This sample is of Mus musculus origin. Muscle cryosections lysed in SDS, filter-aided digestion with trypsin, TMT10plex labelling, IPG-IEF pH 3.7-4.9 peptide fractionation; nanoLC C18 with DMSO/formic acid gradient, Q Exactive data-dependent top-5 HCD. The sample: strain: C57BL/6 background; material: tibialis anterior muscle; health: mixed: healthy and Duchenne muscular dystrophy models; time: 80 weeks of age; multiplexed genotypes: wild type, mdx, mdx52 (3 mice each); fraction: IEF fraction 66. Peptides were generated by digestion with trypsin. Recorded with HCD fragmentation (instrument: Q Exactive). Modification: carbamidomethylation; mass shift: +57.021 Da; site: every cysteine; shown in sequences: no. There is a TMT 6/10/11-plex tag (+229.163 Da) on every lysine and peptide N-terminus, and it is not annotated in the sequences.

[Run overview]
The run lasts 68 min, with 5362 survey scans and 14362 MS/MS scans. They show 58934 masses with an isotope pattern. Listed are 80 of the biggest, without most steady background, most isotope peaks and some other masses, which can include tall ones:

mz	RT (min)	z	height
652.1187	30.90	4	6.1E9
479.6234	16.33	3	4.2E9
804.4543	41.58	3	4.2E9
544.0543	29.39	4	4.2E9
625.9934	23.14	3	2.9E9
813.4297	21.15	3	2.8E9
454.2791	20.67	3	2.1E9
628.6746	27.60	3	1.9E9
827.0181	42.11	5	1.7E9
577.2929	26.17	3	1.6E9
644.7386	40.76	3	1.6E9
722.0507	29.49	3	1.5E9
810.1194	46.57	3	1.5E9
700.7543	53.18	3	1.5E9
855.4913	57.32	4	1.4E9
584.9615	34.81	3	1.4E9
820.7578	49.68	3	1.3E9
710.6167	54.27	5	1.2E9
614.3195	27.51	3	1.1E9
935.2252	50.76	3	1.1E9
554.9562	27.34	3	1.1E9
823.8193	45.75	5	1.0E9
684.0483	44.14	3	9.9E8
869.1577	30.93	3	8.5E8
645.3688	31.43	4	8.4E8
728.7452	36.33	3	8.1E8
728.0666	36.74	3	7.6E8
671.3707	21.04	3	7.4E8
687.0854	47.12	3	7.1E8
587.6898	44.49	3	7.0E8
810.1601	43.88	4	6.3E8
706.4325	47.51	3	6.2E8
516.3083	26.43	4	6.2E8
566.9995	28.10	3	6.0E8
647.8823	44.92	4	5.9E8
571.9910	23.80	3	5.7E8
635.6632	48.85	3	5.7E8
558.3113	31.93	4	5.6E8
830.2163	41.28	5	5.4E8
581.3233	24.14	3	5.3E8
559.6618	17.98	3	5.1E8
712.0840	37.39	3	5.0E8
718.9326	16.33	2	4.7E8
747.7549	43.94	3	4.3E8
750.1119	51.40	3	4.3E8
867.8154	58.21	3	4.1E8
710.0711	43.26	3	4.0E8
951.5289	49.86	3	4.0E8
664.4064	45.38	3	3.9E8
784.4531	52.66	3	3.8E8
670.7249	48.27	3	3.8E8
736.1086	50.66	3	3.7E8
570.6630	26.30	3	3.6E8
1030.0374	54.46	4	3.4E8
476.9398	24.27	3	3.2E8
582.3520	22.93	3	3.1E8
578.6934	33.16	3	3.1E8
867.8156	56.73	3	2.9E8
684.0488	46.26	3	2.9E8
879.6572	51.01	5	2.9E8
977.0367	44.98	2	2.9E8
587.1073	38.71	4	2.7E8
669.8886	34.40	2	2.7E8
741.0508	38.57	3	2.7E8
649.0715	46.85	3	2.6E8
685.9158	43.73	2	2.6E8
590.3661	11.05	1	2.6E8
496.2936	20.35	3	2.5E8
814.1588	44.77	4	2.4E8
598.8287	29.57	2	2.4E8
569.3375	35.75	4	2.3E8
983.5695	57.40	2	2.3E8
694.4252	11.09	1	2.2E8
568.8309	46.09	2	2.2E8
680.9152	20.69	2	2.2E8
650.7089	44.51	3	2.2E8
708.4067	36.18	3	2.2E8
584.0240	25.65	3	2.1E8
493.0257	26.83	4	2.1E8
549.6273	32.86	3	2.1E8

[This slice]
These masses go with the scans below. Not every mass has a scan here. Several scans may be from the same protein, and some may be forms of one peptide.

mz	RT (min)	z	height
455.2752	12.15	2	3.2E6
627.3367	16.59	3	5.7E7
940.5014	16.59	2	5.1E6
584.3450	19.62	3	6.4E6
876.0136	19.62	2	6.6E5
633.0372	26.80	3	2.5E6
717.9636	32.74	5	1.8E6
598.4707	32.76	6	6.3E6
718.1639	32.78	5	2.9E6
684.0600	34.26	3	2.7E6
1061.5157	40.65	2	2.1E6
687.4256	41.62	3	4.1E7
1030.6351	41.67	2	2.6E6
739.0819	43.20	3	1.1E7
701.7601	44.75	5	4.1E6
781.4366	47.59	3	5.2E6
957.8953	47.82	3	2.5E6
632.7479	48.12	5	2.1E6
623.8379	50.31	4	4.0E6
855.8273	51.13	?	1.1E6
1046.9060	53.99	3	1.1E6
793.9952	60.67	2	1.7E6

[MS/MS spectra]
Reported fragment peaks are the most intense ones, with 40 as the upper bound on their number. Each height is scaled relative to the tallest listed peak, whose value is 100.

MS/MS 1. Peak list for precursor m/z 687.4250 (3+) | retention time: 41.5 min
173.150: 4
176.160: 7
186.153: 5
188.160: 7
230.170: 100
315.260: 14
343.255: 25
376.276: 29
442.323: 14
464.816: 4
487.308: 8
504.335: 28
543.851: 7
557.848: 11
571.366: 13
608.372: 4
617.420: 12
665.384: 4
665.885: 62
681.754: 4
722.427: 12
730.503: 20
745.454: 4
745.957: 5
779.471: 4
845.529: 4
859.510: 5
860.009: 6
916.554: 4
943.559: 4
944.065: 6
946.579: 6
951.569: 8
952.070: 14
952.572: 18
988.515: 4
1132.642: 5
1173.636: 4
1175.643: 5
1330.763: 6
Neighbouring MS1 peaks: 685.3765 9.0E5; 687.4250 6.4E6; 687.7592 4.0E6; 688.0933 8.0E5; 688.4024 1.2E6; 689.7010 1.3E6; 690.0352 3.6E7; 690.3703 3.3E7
Call: LVEKGETDLIQK
Certainty: very strong
Explained peaks: whole tag (230.17), b8++ (665.89), y1 (376.28), y2 (504.34), b1 (343.26), y4 (730.50), a1 (315.26), b2 (442.32), b3 (571.37), y3 (617.42), b9++ (722.43), b6++ (557.85), y2-NH3 (487.31), y11++ 13C (860.01), b8 (1330.76), y6 (946.58), y11++ (859.51), y9++ 13C (745.96), y8 (1132.64), y5 (845.53), parent-NH3+++ (681.75), b7++ (608.37), y9++ (745.45), b4++ (464.82)

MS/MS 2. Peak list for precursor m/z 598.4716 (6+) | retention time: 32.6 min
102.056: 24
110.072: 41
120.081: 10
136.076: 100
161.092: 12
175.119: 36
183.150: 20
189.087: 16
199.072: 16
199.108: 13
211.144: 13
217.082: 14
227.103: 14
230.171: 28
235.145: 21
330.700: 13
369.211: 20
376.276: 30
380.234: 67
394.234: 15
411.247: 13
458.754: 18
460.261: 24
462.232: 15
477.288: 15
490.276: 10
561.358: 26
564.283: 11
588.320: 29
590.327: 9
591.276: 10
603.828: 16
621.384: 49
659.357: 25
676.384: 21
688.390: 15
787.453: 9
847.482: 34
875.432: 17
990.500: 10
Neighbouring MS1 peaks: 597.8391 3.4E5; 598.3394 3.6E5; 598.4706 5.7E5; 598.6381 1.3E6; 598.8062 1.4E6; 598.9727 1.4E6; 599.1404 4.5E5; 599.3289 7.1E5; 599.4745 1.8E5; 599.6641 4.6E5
Call: TEQASEYVTSSEPIVHREEEHAPEPIVHR
Certainty: strong
Explained peaks: imm(Y) (136.08), y5 (621.38), imm(H) (110.07), y1 (175.12), y7 (847.48), b3 (588.32), whole tag (230.17), b4 (659.36), imm(E) (102.06), b2 (460.26), int. PI-CO (183.15), b6 (875.43), int. SE-H2O (199.07), int. TS (189.09), int. EP (227.10), int. SE (217.08), int. PI (211.14), y3 (411.25), int. EP-CO (199.11), int. TS-CO (161.09)

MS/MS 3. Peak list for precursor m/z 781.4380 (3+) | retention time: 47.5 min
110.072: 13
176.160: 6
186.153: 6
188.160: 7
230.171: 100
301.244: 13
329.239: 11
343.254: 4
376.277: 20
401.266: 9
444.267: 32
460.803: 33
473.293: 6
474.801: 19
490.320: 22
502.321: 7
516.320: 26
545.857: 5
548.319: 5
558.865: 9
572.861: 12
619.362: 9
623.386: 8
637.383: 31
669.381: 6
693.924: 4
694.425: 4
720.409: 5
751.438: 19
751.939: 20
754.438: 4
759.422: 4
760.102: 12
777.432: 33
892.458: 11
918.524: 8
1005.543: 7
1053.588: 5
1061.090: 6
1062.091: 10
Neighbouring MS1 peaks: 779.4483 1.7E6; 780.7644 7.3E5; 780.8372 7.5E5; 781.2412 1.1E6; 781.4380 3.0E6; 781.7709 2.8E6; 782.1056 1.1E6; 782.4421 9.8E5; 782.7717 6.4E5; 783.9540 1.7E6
Call: VDKFM(ox)IELDGTENK
Certainty: very strong
Explained peaks: whole tag (230.17), y5 (777.43), b2 (444.27), y2 (490.32), y1 (376.28), b4++ (474.80), a1 (301.24), parent-CH4SO+++ (760.10), y6 (892.46), b1 (329.24), b3++ (401.27), y3 (619.36), y7 (1005.54), y2-NH3 (473.29), b7++ (669.38), b5++ (548.32), y4 (720.41), y5-H2O (759.42)

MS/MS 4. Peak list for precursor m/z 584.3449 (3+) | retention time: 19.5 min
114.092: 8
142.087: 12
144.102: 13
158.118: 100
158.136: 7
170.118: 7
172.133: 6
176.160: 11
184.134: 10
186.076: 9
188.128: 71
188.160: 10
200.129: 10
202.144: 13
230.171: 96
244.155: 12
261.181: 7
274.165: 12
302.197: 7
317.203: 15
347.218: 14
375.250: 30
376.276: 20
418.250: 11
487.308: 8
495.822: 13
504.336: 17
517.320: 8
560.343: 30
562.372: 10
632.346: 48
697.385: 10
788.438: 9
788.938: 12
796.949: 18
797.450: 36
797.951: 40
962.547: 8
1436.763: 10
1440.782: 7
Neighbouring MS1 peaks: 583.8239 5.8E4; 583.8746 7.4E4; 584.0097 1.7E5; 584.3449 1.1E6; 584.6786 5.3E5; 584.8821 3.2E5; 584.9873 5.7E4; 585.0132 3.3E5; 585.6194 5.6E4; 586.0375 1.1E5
Call: STVDEKEQK
Certainty: very strong
Explained peaks: whole tag (230.17), b4 (632.35), y5++ (560.34), y1 (376.28), y2 (504.34), b1 (317.20), y4++ (495.82), b2 (418.25), b3 (517.32), y2-NH3 (487.31)

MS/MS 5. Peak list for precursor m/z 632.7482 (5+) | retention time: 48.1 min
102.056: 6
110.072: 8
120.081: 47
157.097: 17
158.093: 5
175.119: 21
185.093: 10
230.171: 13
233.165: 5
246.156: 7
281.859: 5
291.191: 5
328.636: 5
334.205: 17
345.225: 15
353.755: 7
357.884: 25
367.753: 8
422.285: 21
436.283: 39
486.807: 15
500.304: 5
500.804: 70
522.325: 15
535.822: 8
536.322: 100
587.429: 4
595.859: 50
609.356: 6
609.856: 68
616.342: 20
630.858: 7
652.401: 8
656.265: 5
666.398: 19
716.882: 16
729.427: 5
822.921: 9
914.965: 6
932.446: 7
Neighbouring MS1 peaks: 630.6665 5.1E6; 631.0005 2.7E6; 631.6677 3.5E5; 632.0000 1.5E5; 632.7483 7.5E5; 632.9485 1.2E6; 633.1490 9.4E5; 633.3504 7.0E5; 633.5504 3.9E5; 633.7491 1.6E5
Call: KFHEAFIPSPDGDRDIFIDGVVAR
Certainty: very strong
Explained peaks: b5++ (536.32), b4++ (500.80), b6++ (609.86), imm(F) (120.08), b3++ (436.28), b5+++ (357.88), y1 (175.12), y6 (616.34), b7++ (666.40), b4+++ (334.21), int. GV (157.10), y13++ (716.88), y3 (345.23), whole tag (230.17), int. PS (185.09), y15++ (822.92), imm(H) (110.07), b2++ (367.75), y11++ (630.86), y2 (246.16), imm(E) (102.06), y17++ (914.97), y7 (729.43), y1-NH3 (158.09), b3+++ (291.19), int. PDGDRD (656.27), b1 (587.43)

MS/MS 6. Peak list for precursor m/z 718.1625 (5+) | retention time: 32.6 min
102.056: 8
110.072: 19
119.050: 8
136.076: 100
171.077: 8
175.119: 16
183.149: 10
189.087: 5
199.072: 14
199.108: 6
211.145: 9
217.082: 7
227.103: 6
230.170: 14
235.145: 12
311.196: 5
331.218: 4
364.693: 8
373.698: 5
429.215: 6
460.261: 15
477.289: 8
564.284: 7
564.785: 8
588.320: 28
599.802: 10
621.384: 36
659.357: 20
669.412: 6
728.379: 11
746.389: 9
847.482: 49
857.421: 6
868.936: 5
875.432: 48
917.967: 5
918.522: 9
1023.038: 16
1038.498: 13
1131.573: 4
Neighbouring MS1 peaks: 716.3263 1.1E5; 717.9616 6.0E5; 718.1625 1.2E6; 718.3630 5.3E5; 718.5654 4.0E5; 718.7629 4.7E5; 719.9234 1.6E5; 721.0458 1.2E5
Call: TEQASEYVTSSEPIVHREEEHAPEPIVHR at M+1
Certainty: weak
Explained peaks: imm(Y) (136.08), y7 (847.48), b6 (875.43), y5 (621.38), b3 (588.32), b4 (659.36), imm(H) (110.07), y1 (175.12), y17++ (1023.04), b2 (460.26), int. SE-H2O (199.07), whole tag (230.17), b7 (1038.50), b5-H2O (728.38), int. PI-CO (183.15), y8 (918.52), b5 (746.39), int. PI (211.15), int. TS-H2O (171.08), imm(E) (102.06), int. SE (217.08), int. EP-CO (199.11), int. EP (227.10), b6-H2O (857.42), y5++ (311.20), int. TS (189.09), y15++ (917.97), b1 (331.22)

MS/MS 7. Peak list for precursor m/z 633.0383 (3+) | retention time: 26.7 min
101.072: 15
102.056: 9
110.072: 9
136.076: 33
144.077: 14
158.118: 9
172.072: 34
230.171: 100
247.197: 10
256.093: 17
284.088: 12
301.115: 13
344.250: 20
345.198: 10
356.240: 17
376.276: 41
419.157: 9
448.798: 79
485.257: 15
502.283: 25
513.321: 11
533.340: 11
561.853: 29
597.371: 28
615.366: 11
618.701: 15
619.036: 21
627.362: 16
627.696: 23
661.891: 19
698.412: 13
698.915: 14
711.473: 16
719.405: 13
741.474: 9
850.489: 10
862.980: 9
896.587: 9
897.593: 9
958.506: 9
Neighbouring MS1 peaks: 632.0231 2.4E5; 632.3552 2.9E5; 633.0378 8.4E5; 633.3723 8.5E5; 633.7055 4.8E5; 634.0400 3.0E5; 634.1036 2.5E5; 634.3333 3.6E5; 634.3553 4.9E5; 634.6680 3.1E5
Call: R(cit)DLQEEPAPVRK
Certainty: weak
Explained peaks: whole tag (230.17), y6++ (448.80), y1 (376.28), b2 (502.28), parent-NH3+++ 13C (627.70), y4-NH3++ (356.24), parent-NH3+++ (627.36), y4-NH3 (711.47), b2-NH3 (485.26), imm(Q) (101.07), y10++ 13C (698.92), y10++ (698.41), y7++ (513.32), b3 (615.37), imm(E) (102.06), y6 13C (897.59), y6 (896.59)

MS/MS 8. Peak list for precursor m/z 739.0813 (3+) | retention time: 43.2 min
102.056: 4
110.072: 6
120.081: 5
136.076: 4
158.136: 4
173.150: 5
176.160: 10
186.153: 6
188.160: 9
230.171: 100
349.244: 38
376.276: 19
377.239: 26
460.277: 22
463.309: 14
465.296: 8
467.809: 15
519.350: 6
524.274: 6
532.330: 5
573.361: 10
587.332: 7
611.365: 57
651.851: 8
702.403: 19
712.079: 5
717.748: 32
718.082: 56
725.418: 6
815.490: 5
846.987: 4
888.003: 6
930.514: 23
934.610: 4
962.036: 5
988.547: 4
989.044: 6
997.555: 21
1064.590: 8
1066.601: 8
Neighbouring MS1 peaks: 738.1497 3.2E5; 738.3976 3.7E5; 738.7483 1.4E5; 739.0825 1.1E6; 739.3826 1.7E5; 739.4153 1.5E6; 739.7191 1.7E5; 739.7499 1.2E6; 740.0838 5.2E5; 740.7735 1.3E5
Call: FM(ox)IELDGTENKSK
Certainty: very strong
Explained peaks: whole tag (230.17), y7++ (611.37), parent-CH4SO+++ 13C (718.08), a1 (349.24), parent-CH4SO+++ (717.75), b1 (377.24), b6-CH4SO (930.51), b2-CH4SO (460.28), b4-CH4SO (702.40), y1 (376.28), y4++ (467.81), y2 (463.31), b3-CH4SO (573.36), y9++ (725.42), b2 (524.27), y5++ (532.33), imm(F) (120.08), b5-CH4SO (815.49), imm(E) (102.06), y4 (934.61)

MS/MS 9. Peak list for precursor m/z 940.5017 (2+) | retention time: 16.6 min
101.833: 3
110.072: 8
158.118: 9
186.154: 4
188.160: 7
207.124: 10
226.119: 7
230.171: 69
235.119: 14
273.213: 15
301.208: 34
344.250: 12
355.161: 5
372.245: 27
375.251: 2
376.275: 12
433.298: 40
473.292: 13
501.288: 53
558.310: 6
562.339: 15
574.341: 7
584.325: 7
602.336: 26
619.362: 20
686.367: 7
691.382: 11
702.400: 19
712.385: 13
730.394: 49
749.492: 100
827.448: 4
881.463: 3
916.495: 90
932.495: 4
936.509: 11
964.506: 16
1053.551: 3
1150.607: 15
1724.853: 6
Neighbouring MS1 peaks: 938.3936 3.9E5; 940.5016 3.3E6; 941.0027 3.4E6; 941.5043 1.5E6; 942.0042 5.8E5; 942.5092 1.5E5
Call: AAETQPHPQEEGK
Certainty: very strong
Explained peaks: y6 (916.50), whole tag (230.17), b3 (501.29), b5 (730.39), y2 (433.30), b1 (301.21), b2 (372.25), b4 (602.34), a5 (702.40), b7 (964.51), y8 (1150.61), a1 (273.21), y3 (562.34), int. PH (235.12), b5-H2O (712.39), a3 (473.29), y1 (376.28), a2 (344.25), y4 (691.38), a7 (936.51), int. PH-CO (207.12), imm(H) (110.07), b4-H2O (584.33), int. QP (226.12), a4 (574.34), int. PQE (355.16), b6 (827.45), y7 (1053.55)

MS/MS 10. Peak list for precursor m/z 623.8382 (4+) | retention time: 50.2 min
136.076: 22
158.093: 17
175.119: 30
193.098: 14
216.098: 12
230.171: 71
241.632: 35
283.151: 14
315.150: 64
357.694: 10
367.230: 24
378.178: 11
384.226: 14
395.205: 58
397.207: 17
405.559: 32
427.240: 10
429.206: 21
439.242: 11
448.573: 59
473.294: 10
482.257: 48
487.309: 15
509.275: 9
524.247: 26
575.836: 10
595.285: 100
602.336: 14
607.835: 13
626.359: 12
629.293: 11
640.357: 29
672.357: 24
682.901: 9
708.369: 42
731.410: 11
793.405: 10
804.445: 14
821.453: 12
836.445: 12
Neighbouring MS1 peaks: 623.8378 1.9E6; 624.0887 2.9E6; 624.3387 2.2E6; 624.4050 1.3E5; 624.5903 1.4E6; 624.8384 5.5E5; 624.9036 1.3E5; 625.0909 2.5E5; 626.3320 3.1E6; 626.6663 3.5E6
Call: HDM(ox)LDKEISQLIAEGYR
Certainty: very strong
Explained peaks: y5 (595.29), whole tag (230.17), b3++ (315.15), b7+++ (448.57), y3 (395.21), b2 (482.26), y6 (708.37), b2++ (241.63), b6+++ (405.56), y1 (175.12), y4 (524.25), b1 (367.23), b7++ (672.36), imm(Y) (136.08), b5++ (429.21), y1-NH3 (158.09), int. KE (487.31), int. DKE (602.34), b6++ (607.84), int. SQ (216.10), b10++ (836.45), y7 (821.45), b3 (629.29), y3-NH3 (378.18), int. DK (473.29), b5-CH4SO (793.41)

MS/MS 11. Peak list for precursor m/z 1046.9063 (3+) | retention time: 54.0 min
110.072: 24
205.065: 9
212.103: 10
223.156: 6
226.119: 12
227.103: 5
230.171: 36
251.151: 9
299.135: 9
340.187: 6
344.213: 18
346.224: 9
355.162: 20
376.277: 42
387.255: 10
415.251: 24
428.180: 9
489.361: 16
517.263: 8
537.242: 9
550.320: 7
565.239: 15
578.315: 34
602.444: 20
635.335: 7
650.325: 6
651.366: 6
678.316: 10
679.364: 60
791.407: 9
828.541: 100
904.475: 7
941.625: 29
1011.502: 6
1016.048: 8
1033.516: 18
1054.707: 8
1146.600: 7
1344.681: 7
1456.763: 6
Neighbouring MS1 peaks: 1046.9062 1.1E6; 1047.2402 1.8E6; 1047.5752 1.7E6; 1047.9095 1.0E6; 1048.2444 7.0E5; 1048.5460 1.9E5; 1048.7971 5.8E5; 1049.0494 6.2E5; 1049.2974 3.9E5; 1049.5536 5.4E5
Call: NAYTPQEIM(ox)GGIPNSEHLLPELLK
Certainty: very strong
Explained peaks: y5 (828.54), b4 (679.36), y1 (376.28), whole tag (230.17), b3 (578.32), y6 (941.63), b2 (415.25), imm(H) (110.07), y3 (602.44), int. PQE (355.16), b1 (344.21), b7 (1033.52), y2 (489.36), int. PNSEH (565.24), int. PQ (226.12), int. PN (212.10), a2 (387.26), int. PNSE (428.18), int. M(ox)G (205.07), int. HL (251.15), int. PNS (299.14), y7 (1054.71), b6 (904.48), a3 (550.32), b8 (1146.60), int. LPE (340.19), b12-CH4SO (1456.76), int. HL-CO (223.16), a4 (651.37), int. PE (227.10)

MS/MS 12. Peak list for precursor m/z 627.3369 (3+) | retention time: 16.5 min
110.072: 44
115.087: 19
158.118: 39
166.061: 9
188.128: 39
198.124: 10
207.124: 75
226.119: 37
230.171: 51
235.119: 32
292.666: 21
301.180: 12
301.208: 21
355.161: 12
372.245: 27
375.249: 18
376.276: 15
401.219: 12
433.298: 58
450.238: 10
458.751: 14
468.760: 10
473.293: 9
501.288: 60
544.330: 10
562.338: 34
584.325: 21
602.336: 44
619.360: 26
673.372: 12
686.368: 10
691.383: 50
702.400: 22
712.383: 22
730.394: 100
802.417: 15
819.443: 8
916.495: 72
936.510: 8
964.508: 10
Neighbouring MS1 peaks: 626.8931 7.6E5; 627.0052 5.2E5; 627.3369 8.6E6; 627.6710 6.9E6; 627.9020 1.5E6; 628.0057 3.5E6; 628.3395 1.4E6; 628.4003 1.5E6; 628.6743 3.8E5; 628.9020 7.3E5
Same neutral mass as scan 9, at another charge and at about the same time. The peaks in common include scan 9's b4, b5, b7, y1, y2, y3, y4 and y6.
Call: AAETQPHPQEEGK
Certainty: very strong
Explained peaks: b5 (730.39), int. PH-CO (207.12), y6 (916.50), b3 (501.29), y2 (433.30), whole tag (230.17), y4 (691.38), imm(H) (110.07), b4 (602.34), int. QP (226.12), y3 (562.34), int. PH (235.12), b2 (372.25), b5-H2O (712.38), a5 (702.40), b4-H2O (584.33), b1 (301.21), y5-NH3 (802.42), y1 (376.28), y6++ (458.75), y5-H2O++ (401.22), y4-H2O (673.37), int. PQE (355.16), b7 (964.51), y6-NH3++ (450.24), int. QP-CO (198.12), y3-H2O (544.33), a3 (473.29), a7 (936.51), y5 (819.44)

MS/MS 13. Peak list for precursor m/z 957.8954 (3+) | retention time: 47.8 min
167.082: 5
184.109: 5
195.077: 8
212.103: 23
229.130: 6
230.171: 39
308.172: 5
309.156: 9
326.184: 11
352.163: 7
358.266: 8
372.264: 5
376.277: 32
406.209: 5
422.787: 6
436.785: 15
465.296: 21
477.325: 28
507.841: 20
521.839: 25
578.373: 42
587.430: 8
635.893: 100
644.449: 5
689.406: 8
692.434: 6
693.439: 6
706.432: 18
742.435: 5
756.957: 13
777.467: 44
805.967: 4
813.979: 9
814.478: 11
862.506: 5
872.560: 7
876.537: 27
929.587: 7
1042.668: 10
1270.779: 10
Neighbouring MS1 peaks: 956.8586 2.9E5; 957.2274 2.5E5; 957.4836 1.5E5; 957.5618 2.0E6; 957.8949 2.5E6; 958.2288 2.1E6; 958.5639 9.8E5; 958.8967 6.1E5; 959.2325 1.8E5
Call: KGVEGLIDIENPN(deam)RVAQTTK at M+1
Certainty: moderate
Alternatives: KGVEGLIDIENPNRVAQTTK at M+2 - very weak
The extra dalton could be deamidation or an isotope peak.
Explained peaks (first sequence): b8++ (635.89), y5 (777.47), y3 (578.37), whole tag (230.17), y1 (376.28), y2 (477.33), y6 (876.54), b6++ (521.84), int. NP (212.10), b5++ (465.30), y4 (706.43), b4++ (436.79), b10++ (756.96), b11++ 13C (814.48), b8 (1270.78), b6 (1042.67), b11++ (813.98), y1-H2O (358.27), y4-NH3 (689.41), b1 (587.43), b5 (929.59), b4 (872.56), b9++ (692.43), b2 (644.45), int. NP-CO (184.11), b12++ (862.51), b3++ (372.26)

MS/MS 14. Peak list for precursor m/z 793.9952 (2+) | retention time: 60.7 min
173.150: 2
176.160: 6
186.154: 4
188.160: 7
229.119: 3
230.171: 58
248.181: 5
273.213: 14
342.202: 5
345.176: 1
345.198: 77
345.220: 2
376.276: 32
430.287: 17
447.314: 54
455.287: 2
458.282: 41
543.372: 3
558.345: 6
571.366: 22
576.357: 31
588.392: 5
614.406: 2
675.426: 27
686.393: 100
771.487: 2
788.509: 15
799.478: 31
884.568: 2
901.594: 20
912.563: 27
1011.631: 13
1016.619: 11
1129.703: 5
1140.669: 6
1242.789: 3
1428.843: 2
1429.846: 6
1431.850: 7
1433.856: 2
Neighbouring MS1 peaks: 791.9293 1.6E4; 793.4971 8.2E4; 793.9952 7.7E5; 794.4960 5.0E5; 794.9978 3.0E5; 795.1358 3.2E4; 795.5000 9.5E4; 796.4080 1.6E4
Call: DLLDLLVEAK
Certainty: very strong
Explained peaks: b4 (686.39), b1 (345.20), whole tag (230.17), y2 (447.31), b2 (458.28), y1 (376.28), b5 (799.48), y3 (576.36), b6 (912.56), y4 (675.43), b3 (571.37), y6 (901.59), a2 (430.29), y5 (788.51), b7 (1011.63), y7 (1016.62), y3-H2O (558.35), b8 (1140.67), int. LLD (342.20), y8 (1129.70), int. LD (229.12), a3 (543.37), y9 (1242.79), y6-NH3 (884.57), y5-NH3 (771.49), int. LLDL (455.29)

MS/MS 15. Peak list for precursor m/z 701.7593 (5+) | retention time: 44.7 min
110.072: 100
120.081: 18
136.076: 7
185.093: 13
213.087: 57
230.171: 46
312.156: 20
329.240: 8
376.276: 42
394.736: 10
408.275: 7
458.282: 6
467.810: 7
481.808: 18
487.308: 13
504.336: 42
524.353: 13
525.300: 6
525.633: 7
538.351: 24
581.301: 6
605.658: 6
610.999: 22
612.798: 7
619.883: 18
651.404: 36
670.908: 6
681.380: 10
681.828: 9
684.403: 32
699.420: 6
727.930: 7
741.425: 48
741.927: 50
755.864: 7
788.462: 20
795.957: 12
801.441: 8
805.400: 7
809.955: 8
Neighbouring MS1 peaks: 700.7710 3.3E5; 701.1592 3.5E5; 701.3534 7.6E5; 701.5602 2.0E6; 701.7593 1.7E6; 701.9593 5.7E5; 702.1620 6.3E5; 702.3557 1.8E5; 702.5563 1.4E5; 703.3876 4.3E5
Call: VEKFIYENHPDVFSDSSM(ox)DHFQK at M+2
Certainty: strong
Explained peaks: imm(H) (110.07), int. PD (213.09), b8++ 13C (741.93), b8++ (741.43), whole tag (230.17), y1 (376.28), y2 (504.34), y3 (651.40), b7++ (684.40), b5++ (538.35), b11+++ (611.00), int. PDV (312.16), y4 (788.46), b6++ (619.88), b4++ (481.81), imm(F) (120.08), y2-NH3 (487.31), int. PD-CO (185.09), y4++ (394.74), b1 (329.24), b9++ (809.96), b9-NH3++ (801.44), y8++ (612.80), imm(Y) (136.08), b3++ (408.28), b2 (458.28)

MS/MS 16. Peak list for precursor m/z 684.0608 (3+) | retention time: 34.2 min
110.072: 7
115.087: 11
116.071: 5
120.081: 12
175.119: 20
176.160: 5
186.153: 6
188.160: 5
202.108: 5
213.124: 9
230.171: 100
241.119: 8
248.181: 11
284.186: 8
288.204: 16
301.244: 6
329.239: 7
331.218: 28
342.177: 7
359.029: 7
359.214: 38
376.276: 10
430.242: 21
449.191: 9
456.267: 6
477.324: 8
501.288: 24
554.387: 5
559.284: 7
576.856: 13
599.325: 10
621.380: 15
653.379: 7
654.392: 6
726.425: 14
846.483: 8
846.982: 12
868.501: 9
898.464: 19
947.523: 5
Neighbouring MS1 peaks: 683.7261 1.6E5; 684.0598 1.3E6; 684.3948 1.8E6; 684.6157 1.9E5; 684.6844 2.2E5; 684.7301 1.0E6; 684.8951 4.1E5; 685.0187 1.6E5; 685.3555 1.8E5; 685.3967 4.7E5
Call: EPE(me)PVKPLEEAPSR
Certainty: strong
Explained peaks: whole tag (230.17), b1 (359.21), a1 (331.22), y4 (430.24), y1 (175.12), y8 (898.46), y11++ (726.43), b6++ (576.86), b11++ 13C (846.98), b3 (599.33), b11++ (846.48), y3-NH3 (342.18), y5 (559.28), b2 (456.27), int. PVK (554.39)

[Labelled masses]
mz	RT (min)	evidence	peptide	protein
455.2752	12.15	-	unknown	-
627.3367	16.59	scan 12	AAETQPHPQEEGK	Cmya5
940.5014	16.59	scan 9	AAETQPHPQEEGK	Cmya5
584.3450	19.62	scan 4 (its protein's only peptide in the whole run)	STVDEKEQK	Map2k4 (rests on one peptide)
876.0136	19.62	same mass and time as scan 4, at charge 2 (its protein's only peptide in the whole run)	STVDEKEQK	Map2k4 (rests on one peptide)
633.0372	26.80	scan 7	R(cit)DLQEEPAPVRK (only a guess)	Lrpprc, if the peptide is right
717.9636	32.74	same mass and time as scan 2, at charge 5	TEQASEYVTSSEPIVHREEEHAPEPIVHR	Cmya5
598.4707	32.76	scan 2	TEQASEYVTSSEPIVHREEEHAPEPIVHR	Cmya5
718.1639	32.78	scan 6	TEQASEYVTSSEPIVHREEEHAPEPIVHR at M+1 (only a guess)	Cmya5, if the peptide is right
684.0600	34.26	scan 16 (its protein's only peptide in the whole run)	EPE(me)PVKPLEEAPSR	Ppp1r3a (rests on one peptide)
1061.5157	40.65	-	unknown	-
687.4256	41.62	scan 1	LVEKGETDLIQK	Lrpprc
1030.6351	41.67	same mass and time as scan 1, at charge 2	LVEKGETDLIQK	Lrpprc
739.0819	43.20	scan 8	FM(ox)IELDGTENKSK	Eno3
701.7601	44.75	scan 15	VEKFIYENHPDVFSDSSM(ox)DHFQK at M+2	Myoz1
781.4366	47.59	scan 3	VDKFM(ox)IELDGTENK	Eno3
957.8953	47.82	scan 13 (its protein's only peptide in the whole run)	KGVEGLIDIENPN(deam)RVAQTTK at M+1 (uncertain)	Pdap1 (rests on one peptide)
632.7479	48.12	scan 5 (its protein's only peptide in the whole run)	KFHEAFIPSPDGDRDIFIDGVVAR	Dis3l2 (rests on one peptide)
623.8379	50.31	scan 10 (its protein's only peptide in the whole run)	HDM(ox)LDKEISQLIAEGYR	Swi5 (rests on one peptide)
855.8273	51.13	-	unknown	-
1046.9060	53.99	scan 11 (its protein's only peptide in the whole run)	NAYTPQEIM(ox)GGIPNSEHLLPELLK	Galns (rests on one peptide)
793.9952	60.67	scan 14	DLLDLLVEAK	Ddx3x (or a close relative)

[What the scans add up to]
- Scans 2, 9 and 12: 2 peptides of Cardiomyopathy-associated protein 5 (Cmya5, Q70KF4). These scans cover residues 466-494 and 2386-2398 of its 3739 residues. Scan 6 may belong here too.
- Scans 3 and 8: 2 peptides of Beta-enolase (Eno3, P21550). These scans cover residues 90-105 of its 434 residues.